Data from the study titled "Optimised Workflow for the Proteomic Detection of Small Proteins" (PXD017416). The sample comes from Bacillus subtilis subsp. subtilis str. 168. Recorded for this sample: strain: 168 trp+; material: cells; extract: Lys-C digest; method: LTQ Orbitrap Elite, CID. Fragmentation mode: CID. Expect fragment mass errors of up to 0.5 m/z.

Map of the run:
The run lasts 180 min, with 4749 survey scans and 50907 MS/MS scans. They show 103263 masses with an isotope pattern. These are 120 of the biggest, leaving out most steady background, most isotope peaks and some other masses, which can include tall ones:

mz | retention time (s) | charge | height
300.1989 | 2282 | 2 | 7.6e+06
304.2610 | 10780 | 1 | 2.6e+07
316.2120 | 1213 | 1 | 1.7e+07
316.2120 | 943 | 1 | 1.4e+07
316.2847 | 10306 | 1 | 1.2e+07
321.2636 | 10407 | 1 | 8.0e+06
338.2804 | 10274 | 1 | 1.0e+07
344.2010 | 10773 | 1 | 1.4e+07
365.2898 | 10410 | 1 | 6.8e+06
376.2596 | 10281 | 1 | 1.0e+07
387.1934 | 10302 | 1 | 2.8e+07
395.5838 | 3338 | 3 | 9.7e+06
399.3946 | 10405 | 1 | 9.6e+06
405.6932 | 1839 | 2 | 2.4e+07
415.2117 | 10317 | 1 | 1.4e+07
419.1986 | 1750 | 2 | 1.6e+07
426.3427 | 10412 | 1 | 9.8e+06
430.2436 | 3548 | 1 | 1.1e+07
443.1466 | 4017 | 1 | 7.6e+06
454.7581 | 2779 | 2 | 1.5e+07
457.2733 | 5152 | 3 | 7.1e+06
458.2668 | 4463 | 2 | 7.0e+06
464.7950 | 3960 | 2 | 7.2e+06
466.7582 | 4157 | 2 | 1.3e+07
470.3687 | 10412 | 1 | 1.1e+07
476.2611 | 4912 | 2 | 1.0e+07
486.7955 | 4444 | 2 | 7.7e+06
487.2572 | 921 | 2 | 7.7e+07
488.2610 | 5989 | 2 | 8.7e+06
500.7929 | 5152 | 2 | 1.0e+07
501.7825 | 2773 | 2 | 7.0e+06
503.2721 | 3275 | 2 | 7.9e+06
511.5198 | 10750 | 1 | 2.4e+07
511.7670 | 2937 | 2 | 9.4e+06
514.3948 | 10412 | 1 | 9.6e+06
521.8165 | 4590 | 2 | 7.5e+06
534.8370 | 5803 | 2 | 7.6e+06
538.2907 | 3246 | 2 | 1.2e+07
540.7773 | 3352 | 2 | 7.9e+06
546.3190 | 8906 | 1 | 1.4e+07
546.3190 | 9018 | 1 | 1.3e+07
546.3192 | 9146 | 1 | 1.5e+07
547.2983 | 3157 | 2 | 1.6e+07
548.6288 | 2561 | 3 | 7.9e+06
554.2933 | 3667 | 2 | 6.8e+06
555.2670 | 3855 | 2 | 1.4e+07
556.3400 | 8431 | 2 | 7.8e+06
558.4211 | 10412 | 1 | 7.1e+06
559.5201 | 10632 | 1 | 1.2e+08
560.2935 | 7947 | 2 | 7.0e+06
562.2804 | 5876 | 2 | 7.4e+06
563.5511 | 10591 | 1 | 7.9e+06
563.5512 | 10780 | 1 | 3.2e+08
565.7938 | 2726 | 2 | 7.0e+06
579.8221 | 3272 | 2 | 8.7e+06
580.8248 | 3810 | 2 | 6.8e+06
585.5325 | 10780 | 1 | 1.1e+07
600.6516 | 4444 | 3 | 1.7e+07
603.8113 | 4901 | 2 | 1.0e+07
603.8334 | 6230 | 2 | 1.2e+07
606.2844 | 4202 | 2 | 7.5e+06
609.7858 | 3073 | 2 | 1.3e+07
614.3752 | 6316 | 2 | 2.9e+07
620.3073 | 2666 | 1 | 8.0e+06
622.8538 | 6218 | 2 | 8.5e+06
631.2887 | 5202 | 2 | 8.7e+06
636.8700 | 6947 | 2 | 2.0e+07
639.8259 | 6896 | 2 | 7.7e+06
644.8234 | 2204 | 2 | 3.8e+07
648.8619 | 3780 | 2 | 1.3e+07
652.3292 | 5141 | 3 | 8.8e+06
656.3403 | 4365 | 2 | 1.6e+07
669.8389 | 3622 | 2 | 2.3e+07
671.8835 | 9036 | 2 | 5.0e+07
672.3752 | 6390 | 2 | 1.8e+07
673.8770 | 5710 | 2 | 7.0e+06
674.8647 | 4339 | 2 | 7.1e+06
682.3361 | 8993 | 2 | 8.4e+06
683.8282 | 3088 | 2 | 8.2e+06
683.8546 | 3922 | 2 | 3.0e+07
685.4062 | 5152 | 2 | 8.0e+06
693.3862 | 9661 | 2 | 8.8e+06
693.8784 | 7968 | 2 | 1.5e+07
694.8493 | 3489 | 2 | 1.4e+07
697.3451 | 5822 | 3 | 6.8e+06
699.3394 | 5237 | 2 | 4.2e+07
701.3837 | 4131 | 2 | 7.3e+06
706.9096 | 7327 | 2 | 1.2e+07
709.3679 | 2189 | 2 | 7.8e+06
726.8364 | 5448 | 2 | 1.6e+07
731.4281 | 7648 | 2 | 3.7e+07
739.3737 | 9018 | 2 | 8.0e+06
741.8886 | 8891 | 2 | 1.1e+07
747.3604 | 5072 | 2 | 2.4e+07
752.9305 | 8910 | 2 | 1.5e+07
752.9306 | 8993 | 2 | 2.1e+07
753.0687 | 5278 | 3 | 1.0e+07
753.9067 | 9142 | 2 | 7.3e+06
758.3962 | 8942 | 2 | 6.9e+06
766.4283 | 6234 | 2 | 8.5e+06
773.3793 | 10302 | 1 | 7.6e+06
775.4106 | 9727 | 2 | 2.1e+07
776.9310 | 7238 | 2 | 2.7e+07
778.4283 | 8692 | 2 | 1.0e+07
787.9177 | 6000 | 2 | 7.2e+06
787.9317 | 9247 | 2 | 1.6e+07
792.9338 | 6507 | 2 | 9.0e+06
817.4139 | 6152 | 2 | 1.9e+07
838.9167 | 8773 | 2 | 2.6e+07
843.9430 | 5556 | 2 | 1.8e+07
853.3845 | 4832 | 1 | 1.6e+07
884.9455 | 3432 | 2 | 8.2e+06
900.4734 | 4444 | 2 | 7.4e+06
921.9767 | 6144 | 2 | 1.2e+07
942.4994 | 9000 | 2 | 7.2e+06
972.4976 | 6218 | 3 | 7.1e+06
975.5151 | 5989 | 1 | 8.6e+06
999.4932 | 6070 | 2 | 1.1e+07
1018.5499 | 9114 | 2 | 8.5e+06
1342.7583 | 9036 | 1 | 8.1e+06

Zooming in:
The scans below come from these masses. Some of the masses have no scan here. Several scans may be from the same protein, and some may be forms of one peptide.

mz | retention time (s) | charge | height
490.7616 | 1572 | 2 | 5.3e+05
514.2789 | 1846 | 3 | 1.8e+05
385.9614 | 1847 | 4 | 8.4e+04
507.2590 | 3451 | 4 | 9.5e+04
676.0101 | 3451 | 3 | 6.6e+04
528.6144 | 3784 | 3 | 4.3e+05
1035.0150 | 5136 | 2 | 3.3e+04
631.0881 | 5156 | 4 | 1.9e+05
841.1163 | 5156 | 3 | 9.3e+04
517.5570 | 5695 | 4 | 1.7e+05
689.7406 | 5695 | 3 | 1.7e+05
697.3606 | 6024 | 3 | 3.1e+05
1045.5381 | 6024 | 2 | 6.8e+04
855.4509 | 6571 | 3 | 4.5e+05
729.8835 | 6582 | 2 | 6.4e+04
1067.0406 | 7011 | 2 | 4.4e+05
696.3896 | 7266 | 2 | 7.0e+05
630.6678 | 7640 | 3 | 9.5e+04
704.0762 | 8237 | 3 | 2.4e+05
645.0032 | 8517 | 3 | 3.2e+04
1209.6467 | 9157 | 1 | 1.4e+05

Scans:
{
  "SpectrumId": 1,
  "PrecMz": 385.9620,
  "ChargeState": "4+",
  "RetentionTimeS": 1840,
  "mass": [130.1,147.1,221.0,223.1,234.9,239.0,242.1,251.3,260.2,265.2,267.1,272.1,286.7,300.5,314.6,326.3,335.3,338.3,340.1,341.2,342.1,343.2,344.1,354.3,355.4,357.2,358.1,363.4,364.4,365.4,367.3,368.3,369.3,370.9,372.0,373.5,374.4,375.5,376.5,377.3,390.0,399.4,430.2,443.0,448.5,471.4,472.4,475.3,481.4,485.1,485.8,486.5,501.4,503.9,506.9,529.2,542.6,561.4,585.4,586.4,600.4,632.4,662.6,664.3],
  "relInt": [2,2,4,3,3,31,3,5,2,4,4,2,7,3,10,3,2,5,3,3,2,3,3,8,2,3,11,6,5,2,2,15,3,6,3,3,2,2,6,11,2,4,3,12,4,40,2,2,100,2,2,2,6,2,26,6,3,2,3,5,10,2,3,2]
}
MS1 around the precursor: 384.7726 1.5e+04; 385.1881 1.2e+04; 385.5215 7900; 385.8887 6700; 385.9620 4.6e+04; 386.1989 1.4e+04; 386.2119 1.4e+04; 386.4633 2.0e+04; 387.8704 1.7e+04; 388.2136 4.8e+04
Annotation: 481.4 = y13+++; 471.4 = y8++; 506.9 = y9++; 443.0 = y12+++; 600.4 = b6; 314.6 = y8+++; 354.3 = y6++ or b3-NH3; 529.2 = b5; 343.2 = a3; 147.1 = y1
Best candidate: VDRSAAYAARYVAK (almost certain, 99%)

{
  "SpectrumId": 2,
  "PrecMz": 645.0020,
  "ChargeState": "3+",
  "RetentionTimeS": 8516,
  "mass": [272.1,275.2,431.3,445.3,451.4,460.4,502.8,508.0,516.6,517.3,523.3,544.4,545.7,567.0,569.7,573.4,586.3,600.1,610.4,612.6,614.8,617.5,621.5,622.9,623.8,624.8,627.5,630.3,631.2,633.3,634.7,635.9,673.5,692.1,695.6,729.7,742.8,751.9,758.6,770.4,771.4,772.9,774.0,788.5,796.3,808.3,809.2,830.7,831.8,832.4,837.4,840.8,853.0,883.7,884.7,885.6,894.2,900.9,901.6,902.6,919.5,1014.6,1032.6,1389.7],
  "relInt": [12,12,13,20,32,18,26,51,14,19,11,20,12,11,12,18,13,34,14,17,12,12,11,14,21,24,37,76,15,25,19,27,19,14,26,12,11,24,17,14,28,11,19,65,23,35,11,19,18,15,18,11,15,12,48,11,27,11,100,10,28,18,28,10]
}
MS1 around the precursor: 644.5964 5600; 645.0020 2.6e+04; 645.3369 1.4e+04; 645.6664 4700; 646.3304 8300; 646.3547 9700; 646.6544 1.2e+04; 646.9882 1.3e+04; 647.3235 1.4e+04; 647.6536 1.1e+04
Annotation: 901.6 = y7; 630.3 = b5; 788.5 = y6; 508.0 = y8++; 808.3 = b14++; 600.1 = y10-H2O++; 451.4 = b8-H2O++ or y7++; 919.5 = b8; 771.4 = y6-NH3; 1032.6 = b9; 894.2 = b15++; 695.6 = b12++; 751.9 = b13++; 544.4 = y4; 517.3 = b4; 673.5 = y5; 830.7 = y14++; 573.4 = b10++; 1014.6 = y8; 460.4 = b8++; 832.4 = b7; 631.2 = b5 13C; 770.4 = y6-H2O; 431.3 = y3; 772.9 = y13++; 1389.7 = b12; 902.6 = y7 13C
Best candidate: IC(cam)DQISDSILDEILK(carb)K (highly likely, 90%)

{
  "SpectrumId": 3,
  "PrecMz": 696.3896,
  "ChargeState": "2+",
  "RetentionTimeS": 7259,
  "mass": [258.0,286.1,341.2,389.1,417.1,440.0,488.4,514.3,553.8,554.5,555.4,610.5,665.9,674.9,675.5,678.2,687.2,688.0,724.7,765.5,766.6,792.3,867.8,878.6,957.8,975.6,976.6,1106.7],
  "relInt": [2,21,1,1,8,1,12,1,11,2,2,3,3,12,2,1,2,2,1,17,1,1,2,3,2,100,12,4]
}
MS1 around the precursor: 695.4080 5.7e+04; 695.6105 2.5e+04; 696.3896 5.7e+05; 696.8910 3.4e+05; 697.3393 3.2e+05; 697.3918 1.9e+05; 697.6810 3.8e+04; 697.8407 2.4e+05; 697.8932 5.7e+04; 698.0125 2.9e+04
Annotation: 975.6 = y9; 286.1 = b2; 765.5 = y7; 976.6 = y9 13C; 488.4 = y9++; 553.8 = y10++; 417.1 = b3; 1106.7 = y10; 610.5 = y11++; 878.6 = y8; 957.8 = y9-H2O; 687.2 = prec-H2O++; 766.6 = y7 13C; 514.3 = b4
Best candidate: (carb)-ELMPLPISLAHK (highly likely, 85%)

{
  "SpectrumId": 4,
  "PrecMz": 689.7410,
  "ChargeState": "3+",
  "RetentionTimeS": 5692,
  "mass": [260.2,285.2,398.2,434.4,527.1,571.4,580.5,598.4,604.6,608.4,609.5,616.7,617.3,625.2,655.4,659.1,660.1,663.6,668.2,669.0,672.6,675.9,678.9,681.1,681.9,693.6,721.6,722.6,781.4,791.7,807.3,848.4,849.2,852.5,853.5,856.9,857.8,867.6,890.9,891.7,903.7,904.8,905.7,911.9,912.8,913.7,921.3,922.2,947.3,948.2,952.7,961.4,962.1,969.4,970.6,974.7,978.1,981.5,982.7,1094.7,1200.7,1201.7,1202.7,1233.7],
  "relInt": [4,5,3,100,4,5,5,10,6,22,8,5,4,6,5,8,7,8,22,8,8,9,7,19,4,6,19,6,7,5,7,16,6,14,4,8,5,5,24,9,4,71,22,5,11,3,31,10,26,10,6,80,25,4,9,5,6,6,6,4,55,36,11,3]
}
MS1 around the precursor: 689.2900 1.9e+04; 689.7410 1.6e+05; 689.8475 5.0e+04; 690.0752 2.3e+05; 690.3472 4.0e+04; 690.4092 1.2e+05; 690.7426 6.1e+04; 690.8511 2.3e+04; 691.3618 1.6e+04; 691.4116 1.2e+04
Annotation: 434.4 = y8++; 961.4 = b17++; 904.8 = b16++; 1200.7 = b10; 1201.7 = b10 13C; 921.3 = y16++; 848.4 = b15++; 598.4 = y6; 856.9 = y15++; 580.5 = y6-H2O; 867.6 = y8; 260.2 = y2
Best candidate: LIEVVRNNFDLRPAGIIK (highly likely, 95%)

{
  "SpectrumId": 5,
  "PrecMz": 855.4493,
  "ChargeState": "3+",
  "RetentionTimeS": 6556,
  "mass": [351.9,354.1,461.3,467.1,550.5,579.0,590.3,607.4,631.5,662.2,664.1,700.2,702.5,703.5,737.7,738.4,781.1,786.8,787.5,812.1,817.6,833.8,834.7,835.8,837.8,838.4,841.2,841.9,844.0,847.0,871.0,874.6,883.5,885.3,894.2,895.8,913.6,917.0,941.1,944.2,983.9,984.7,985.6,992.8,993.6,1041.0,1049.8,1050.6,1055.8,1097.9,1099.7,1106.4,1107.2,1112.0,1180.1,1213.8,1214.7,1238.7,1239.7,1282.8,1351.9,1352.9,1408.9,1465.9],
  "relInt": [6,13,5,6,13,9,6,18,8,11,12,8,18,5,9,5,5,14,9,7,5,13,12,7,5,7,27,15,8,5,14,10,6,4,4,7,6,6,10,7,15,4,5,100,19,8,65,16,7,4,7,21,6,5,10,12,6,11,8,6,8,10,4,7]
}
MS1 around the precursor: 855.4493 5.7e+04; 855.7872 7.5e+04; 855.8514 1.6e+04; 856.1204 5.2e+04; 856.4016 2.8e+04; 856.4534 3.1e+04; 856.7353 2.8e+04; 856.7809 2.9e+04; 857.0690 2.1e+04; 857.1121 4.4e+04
Annotation: 992.8 = y20++; 1049.8 = y21++; 1106.4 = y22++; 607.4 = y13++; 702.5 = y7; 786.8 = y16++ or y23+++; 354.1 = b2; 550.5 = y11++; 664.1 = y14++; 1213.8 = y13; 662.2 = y20+++; 1238.7 = b10; 1180.1 = y23++; 874.6 = y9 or b16++; 579.0 = y12++; 631.5 = y6; 1351.9 = b11; 1239.7 = b10 13C; 1099.7 = y11; 1465.9 = b13; 944.2 = y19++; 1214.7 = y13 13C; 351.9 = y7++; 985.6 = y10-NH3; 817.6 = y8; 703.5 = y7 13C; 461.3 = y4
Best candidate: (carb)-YFINPTGRFVIGGPQGDAGLTGRK (highly likely, 85%)

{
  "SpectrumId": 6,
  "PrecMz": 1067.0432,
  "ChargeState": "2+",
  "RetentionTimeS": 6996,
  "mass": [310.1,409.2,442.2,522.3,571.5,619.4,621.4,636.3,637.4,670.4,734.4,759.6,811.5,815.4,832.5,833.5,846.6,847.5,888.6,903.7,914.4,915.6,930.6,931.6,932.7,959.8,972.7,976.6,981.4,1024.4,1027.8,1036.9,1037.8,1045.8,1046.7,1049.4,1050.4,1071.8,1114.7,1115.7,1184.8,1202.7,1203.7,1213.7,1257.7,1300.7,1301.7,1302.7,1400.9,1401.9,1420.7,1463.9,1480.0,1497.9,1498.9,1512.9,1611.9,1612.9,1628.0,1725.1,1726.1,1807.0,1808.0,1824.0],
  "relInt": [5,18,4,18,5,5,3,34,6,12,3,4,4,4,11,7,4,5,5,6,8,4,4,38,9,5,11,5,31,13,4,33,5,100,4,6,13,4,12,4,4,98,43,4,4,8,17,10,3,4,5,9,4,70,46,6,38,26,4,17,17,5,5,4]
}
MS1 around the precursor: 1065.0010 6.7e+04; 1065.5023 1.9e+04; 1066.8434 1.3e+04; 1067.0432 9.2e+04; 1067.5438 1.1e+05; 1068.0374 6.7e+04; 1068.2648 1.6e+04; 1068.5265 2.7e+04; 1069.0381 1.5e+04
Annotation: 1202.7 = y10; 1497.9 = y13; 1498.9 = y13 13C; 1203.7 = y10 13C; 1611.9 = y14; 931.6 = b8; 636.3 = b5; 981.4 = y17++; 1612.9 = y14 13C; 522.3 = b4; 409.2 = b3; 1726.1 = y15 13C; 1725.1 = y15; 1301.7 = y11; 832.5 = b7; 1302.7 = y11 13C; 932.7 = b8 13C; 914.4 = b8-NH3; 833.5 = b7 13C; 637.4 = b5 13C; 1512.9 = b13; 976.6 = y8; 310.1 = b2; 1807.0 = y16-NH3; 619.4 = b5-NH3; 1808.0 = y16-NH3 13C; 847.5 = y7; 1628.0 = b14; 915.6 = b8-NH3 13C; 1480.0 = y13-H2O; 815.4 = b7-NH3; 1824.0 = y16; 1400.9 = y12; 621.4 = y5; 734.4 = y6
Best candidate: (carb)-EHVINPVVPEELIDEETK (highly likely, 90%)

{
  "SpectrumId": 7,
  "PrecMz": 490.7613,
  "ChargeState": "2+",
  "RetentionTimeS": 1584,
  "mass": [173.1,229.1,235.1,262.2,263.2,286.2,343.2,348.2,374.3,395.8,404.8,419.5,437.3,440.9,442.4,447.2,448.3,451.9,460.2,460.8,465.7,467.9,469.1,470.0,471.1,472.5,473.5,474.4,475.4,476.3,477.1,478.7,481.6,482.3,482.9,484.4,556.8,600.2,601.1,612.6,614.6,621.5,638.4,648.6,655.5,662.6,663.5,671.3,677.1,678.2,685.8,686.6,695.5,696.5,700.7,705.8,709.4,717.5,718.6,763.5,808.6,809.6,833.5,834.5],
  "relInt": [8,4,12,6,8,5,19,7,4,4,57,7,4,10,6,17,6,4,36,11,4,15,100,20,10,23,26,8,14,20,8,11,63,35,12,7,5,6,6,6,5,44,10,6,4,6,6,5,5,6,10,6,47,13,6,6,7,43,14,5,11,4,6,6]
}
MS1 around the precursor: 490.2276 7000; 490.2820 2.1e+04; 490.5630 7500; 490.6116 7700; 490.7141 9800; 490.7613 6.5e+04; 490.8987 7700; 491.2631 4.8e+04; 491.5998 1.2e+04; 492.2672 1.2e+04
Annotation: 481.6 = prec-H2O++; 404.8 = y7++; 695.5 = y6; 343.2 = b3; 475.4 = y4; 696.5 = y6 13C; 808.6 = y7; 638.4 = y5; 173.1 = b1; 834.5 = b7; 763.5 = b6; 286.2 = b2; 374.3 = y3; 809.6 = y7 13C
Best candidate: (carb)-EIGYTRAK (more likely than not, 80%)

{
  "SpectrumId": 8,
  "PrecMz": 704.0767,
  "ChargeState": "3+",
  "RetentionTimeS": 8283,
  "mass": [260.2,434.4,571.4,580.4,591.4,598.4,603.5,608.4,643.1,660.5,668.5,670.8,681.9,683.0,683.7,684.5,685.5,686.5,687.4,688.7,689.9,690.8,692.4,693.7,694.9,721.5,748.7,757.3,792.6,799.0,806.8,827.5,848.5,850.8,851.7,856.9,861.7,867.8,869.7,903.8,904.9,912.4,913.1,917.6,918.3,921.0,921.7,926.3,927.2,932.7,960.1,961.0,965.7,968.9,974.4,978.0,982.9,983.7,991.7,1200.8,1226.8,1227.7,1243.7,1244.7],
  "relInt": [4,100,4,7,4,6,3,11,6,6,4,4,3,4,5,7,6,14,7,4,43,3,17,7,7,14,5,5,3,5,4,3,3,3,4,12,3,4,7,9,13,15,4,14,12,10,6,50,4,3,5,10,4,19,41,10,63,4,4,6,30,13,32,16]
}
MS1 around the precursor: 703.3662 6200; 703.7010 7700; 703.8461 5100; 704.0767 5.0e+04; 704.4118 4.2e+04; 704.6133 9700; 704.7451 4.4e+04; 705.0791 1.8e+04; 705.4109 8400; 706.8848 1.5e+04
Relative to scan 4, the neutral mass is about 43.01 Da heavier. The peaks in common include that scan's y2, y6, y15++ and y16++. Shifted by that mass, divided by the ion's charge: that scan's b15++ to 869.7, b16++ to 926.3, b17++ to 982.9.
Annotation: 434.4 = b7++ or y8++; 982.9 = b17++; 926.3 = b16++; 1243.7 = y11 or b10; 968.9 = y17-H2O++; 912.4 = y16-H2O++; 856.9 = y15++; 921.0 = y16++; 978.0 = y17++; 869.7 = b15++; 598.4 = y6; 260.2 = y2
Best candidate: (carb)-LIEVVRNNFDLRPAGIIK (highly likely, 85%)

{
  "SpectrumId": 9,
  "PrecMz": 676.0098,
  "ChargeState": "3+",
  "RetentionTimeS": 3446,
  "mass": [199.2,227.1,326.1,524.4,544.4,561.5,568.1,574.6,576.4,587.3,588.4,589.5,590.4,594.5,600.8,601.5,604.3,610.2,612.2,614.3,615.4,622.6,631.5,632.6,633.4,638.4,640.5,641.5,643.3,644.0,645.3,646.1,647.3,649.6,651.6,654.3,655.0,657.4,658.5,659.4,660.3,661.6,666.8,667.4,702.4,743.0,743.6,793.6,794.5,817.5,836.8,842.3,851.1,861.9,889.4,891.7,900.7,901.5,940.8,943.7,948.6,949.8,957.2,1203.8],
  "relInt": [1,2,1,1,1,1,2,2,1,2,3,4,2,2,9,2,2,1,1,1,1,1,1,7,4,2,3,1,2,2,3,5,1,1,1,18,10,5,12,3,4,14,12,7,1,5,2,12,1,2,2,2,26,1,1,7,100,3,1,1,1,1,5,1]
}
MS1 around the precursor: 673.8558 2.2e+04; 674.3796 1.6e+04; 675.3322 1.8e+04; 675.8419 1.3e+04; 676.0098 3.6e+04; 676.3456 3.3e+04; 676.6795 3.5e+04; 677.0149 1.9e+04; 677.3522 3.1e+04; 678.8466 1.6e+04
Annotation: 900.7 = y18++; 851.1 = y17++; 661.6 = y14++; 793.6 = y16++; 600.8 = y18+++; 743.0 = y15++; 957.2 = y19++; 638.4 = y19+++; 227.1 = b2
Best candidate: IIVDTYGGYARHGGGAFSGK (almost certain, 99%)

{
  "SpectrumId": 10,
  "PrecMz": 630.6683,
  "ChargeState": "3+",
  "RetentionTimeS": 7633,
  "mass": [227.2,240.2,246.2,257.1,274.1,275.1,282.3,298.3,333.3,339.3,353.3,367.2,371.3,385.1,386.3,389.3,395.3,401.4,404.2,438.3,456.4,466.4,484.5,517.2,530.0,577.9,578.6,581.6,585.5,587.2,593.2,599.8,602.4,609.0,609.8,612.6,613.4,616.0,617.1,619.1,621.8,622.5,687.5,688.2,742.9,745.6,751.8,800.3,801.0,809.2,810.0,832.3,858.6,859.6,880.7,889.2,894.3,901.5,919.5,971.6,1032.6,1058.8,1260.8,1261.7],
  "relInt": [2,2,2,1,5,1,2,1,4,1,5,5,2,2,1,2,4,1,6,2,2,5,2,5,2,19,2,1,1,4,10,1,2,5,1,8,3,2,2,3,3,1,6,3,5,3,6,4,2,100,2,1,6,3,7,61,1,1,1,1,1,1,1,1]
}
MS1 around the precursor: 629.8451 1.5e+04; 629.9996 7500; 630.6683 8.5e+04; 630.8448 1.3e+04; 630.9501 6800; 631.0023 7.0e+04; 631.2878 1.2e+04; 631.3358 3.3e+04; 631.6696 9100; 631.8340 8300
Against scan 2, this peptide measures about 43.00 Da lighter. Recurring here: that scan's b4. Moved by the same mass, divided by the ion's charge: that scan's y6 to 745.6, y7 to 858.6, y14++ to 809.2.
Annotation: 809.2 = y14++; 889.2 = y15++; 593.2 = y15+++; 858.6 = y7; 687.5 = y12++; 517.2 = b4; 274.1 = b2; 745.6 = y6; 859.6 = y7 13C; 530.0 = y9++; 578.6 = y10-H2O++; 389.3 = b3; 484.5 = y4-NH3
Best candidate: IC(cam)DQISDSILDEILKK (almost certain, 99%)

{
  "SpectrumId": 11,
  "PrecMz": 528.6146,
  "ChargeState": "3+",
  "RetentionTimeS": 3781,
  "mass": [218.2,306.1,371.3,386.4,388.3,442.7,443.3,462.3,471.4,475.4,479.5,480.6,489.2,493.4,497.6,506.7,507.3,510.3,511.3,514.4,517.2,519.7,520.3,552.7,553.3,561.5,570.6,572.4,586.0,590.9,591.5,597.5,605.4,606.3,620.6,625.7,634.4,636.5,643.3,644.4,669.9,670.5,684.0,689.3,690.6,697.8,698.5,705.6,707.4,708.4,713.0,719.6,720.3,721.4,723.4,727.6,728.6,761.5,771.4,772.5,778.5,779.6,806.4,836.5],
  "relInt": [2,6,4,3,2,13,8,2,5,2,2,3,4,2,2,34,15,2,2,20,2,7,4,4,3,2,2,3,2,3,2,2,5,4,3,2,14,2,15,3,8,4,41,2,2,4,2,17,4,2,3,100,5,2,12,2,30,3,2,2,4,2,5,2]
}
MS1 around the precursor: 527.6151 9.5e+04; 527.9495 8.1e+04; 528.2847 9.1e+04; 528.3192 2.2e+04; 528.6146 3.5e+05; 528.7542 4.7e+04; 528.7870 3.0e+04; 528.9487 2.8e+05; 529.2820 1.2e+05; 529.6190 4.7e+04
Against scan 1, the neutral mass is about 43.00 Da heavier. The peaks in common include scan 1's y8++, y9++ and y12+++. Moved by the same mass: that scan's b5 to 572.4, b6 to 643.3.
Annotation: 719.6 = b13++; 684.0 = b12++; 506.7 = y9++; 643.3 = b6; 634.4 = b11++; 443.3 = y12+++; 471.4 = y8++; 806.4 = b7; 552.7 = b10++; 707.4 = y6; 778.5 = y7; 644.4 = b6 13C; 572.4 = b5; 779.6 = y7 13C; 708.4 = y6 13C
Best candidate: (carb)-VDRSAAYAARYVAK (highly likely, 85%)

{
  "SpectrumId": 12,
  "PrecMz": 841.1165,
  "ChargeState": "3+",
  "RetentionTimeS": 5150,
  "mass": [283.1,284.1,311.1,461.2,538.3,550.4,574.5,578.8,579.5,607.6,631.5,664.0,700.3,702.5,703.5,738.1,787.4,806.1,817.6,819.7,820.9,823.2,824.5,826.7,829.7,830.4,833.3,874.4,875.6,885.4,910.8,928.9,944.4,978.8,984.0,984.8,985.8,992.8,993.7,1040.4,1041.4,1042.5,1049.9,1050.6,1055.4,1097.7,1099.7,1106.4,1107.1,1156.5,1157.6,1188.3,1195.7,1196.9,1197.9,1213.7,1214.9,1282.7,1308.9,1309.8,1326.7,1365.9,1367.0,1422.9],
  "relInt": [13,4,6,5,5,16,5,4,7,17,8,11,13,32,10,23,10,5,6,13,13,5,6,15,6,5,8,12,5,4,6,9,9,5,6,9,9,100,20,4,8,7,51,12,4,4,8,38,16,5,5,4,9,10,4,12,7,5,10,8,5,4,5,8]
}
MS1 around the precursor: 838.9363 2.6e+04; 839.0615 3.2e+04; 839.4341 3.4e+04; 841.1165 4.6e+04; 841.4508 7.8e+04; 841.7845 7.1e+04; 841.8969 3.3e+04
Against scan 5, the neutral mass is about 43.00 Da lighter. The peaks in common include that scan's y12++, y13, y13++, y14++, y19++, y20++, y21++ and y22++. Moved by the same mass: that scan's b2 to 311.1, b10 to 1195.7, b11 to 1308.9, b13 to 1422.9.
Annotation: 992.8 = y20++; 1049.9 = y21++; 1106.4 = y22++; 702.5 = y7; 738.1 = y22+++; 607.6 = y13++; 550.4 = y11++; 700.3 = y21+++; 283.1 = a2; 874.4 = y9; 1213.7 = y13; 664.0 = y14++; 1308.9 = b11; 703.5 = y7 13C; 787.4 = y16++; 1195.7 = b10; 944.4 = y19++; 631.5 = y6; 1422.9 = b13; 1099.7 = y11; 1309.8 = b11 13C; 1214.9 = y13 13C; 311.1 = b2; 817.6 = y8; 824.5 = b15++; 910.8 = b17++; 538.3 = b4; 875.6 = y9 13C; 1326.7 = y14; 574.5 = y5; 461.2 = y4; 1367.0 = b12 13C; 1156.5 = y12; 1188.3 = b23++; 1365.9 = b12; 578.8 = y12++
Best candidate: YFINPTGRFVIGGPQGDAGLTGRK (almost certain, 99%)

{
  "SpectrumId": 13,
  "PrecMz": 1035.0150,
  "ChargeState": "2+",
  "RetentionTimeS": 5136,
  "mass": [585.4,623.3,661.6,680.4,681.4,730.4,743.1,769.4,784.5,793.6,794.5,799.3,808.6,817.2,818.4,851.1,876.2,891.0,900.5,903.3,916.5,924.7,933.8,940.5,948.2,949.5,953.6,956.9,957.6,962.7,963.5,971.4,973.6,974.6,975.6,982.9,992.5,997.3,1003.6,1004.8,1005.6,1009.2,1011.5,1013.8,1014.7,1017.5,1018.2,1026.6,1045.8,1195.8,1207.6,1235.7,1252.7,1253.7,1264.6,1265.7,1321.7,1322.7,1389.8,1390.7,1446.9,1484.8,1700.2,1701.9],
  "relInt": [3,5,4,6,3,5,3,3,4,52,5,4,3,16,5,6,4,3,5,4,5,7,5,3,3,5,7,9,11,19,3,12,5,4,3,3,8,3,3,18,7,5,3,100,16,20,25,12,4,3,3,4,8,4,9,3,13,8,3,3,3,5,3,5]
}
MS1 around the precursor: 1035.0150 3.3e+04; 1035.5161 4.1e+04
Against scan 9, the neutral mass is about 43.01 Da heavier. Recurring here: that scan's y16++, y17++, y18++ and y19++.
Annotation: 793.6 = y16++; 817.2 = y9; 1321.7 = y14; 1264.6 = y13; 956.9 = y19++; 1252.7 = b11; 1322.7 = y14 13C; 851.1 = y17++; 680.4 = y8; 973.6 = y10; 623.3 = y7; 730.4 = b6-H2O; 900.5 = y18++; 1484.8 = y15; 974.6 = y10 13C; 1235.7 = b11-NH3; 1253.7 = b11 13C; 1265.7 = y13 13C; 681.4 = y8 13C; 1389.8 = b12; 1446.9 = b13; 585.4 = b5; 1390.7 = b12 13C; 1207.6 = y12
Best candidate: (carb)-IIVDTYGGYARHGGGAFSGK (highly likely, 85%)

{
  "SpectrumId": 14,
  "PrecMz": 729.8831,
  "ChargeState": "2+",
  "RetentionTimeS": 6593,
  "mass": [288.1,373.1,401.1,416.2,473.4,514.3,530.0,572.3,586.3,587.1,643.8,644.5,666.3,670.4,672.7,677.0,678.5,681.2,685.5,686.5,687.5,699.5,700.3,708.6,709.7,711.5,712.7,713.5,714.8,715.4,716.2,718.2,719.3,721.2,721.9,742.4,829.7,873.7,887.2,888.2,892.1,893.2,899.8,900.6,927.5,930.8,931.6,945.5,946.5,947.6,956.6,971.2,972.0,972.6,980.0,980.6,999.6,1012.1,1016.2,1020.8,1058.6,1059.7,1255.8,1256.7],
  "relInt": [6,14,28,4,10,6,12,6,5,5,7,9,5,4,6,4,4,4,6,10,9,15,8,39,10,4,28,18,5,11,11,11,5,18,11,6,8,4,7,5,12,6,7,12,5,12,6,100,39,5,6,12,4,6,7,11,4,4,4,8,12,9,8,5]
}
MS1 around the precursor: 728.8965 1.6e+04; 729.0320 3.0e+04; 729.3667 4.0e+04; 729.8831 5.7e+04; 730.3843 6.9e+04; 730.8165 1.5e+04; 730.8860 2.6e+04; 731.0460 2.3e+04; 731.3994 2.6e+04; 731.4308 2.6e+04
Annotation: 945.5 = y8; 946.5 = y8 13C; 401.1 = b3; 721.2 = prec-H2O++; 373.1 = a3; 530.0 = y9++; 1058.6 = y9; 473.4 = y8++; 1059.7 = y9 13C; 1255.8 = b10; 572.3 = y5; 288.1 = b2; 685.5 = y6; 514.3 = b4; 927.5 = y8-H2O; 1256.7 = b10 13C; 416.2 = y4
Best candidate: (carb)-EDILPYLRPDGK (highly likely, 85%)

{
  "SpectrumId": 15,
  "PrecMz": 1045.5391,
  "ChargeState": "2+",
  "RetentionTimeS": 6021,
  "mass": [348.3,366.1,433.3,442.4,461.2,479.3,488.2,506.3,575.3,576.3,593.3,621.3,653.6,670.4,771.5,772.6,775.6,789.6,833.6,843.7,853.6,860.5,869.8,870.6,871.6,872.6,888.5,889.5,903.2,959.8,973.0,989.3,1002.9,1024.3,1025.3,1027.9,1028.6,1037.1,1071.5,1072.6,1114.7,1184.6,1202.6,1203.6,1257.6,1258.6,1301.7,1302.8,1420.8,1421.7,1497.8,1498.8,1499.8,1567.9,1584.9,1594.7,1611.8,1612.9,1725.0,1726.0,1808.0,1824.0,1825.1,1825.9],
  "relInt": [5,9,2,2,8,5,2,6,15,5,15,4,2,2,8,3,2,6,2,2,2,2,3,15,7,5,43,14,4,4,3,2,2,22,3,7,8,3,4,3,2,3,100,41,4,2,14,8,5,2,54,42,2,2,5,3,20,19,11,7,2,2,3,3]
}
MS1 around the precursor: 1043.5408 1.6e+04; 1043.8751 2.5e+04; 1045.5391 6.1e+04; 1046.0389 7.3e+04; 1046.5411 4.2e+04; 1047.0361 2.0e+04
Compared with scan 6, the neutral mass is about 43.01 Da lighter. Recurring here: scan 6's y5, y10, y11, y13, y14, y15 and y16. Moved by the same mass: that scan's b3 to 366.1, b4 to 479.3, b5 to 593.3, b7 to 789.6, b8 to 888.5.
Annotation: 1202.6 = y10; 1497.8 = y13; 888.5 = b8; 1498.8 = y13 13C; 1203.6 = y10 13C; 1611.8 = y14; 1612.9 = y14 13C; 870.6 = b8-H2O; 593.3 = b5; 575.3 = b5-H2O; 1301.7 = y11; 889.5 = b8 13C; 1725.0 = y15; 366.1 = b3; 771.5 = b7-H2O; 461.2 = b4-H2O; 1302.8 = y11 13C; 1726.0 = y15 13C; 789.6 = b7; 506.3 = y4; 479.3 = b4; 1584.9 = b14; 348.3 = b3-H2O; 621.3 = y5; 1825.9 = b16-NH3; 1184.6 = y10-H2O; 1824.0 = y16; 860.5 = a8; 1567.9 = b14-NH3; 488.2 = y4-H2O; 1114.7 = b10
Best candidate: EHVINPVVPEELIDEETK (almost certain, 99%)

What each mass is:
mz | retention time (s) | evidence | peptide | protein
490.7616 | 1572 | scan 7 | (carb)-EIGYTRAK (uncertain) | metK, if the peptide is right
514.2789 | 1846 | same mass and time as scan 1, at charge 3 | VDRSAAYAARYVAK | metK
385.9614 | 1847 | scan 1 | VDRSAAYAARYVAK | metK
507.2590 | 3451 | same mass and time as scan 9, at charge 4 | IIVDTYGGYARHGGGAFSGK | metK
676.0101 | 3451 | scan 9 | IIVDTYGGYARHGGGAFSGK | metK
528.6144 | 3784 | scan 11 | (carb)-VDRSAAYAARYVAK | metK
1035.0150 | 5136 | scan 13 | (carb)-IIVDTYGGYARHGGGAFSGK | metK
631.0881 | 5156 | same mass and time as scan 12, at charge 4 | YFINPTGRFVIGGPQGDAGLTGRK | metK
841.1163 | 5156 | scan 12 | YFINPTGRFVIGGPQGDAGLTGRK | metK
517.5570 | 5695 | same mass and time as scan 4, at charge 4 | LIEVVRNNFDLRPAGIIK | metK
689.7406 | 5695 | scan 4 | LIEVVRNNFDLRPAGIIK | metK
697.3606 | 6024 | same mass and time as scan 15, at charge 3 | EHVINPVVPEELIDEETK | metK
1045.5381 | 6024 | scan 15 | EHVINPVVPEELIDEETK | metK
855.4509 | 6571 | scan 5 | (carb)-YFINPTGRFVIGGPQGDAGLTGRK | metK
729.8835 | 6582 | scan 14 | (carb)-EDILPYLRPDGK | metK
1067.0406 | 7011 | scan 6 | (carb)-EHVINPVVPEELIDEETK | metK
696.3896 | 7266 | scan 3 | (carb)-ELMPLPISLAHK | metK
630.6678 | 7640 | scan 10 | IC(cam)DQISDSILDEILKK | metK
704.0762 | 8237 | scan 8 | (carb)-LIEVVRNNFDLRPAGIIK | metK
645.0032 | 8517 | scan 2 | IC(cam)DQISDSILDEILK(carb)K | metK
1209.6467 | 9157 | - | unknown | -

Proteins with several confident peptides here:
- Scans 1, 2, 3, 4, 5, 6, 8, 9, 10, 11, 12, 13, 14 and 15: 8 peptides of S-adenosylmethionine synthase (metK, P54419). These scans cover residues 21-36, 146-157, 168-179, 219-280, 285-298 and 340-357 of its 400 residues. Scan 7 may belong here too.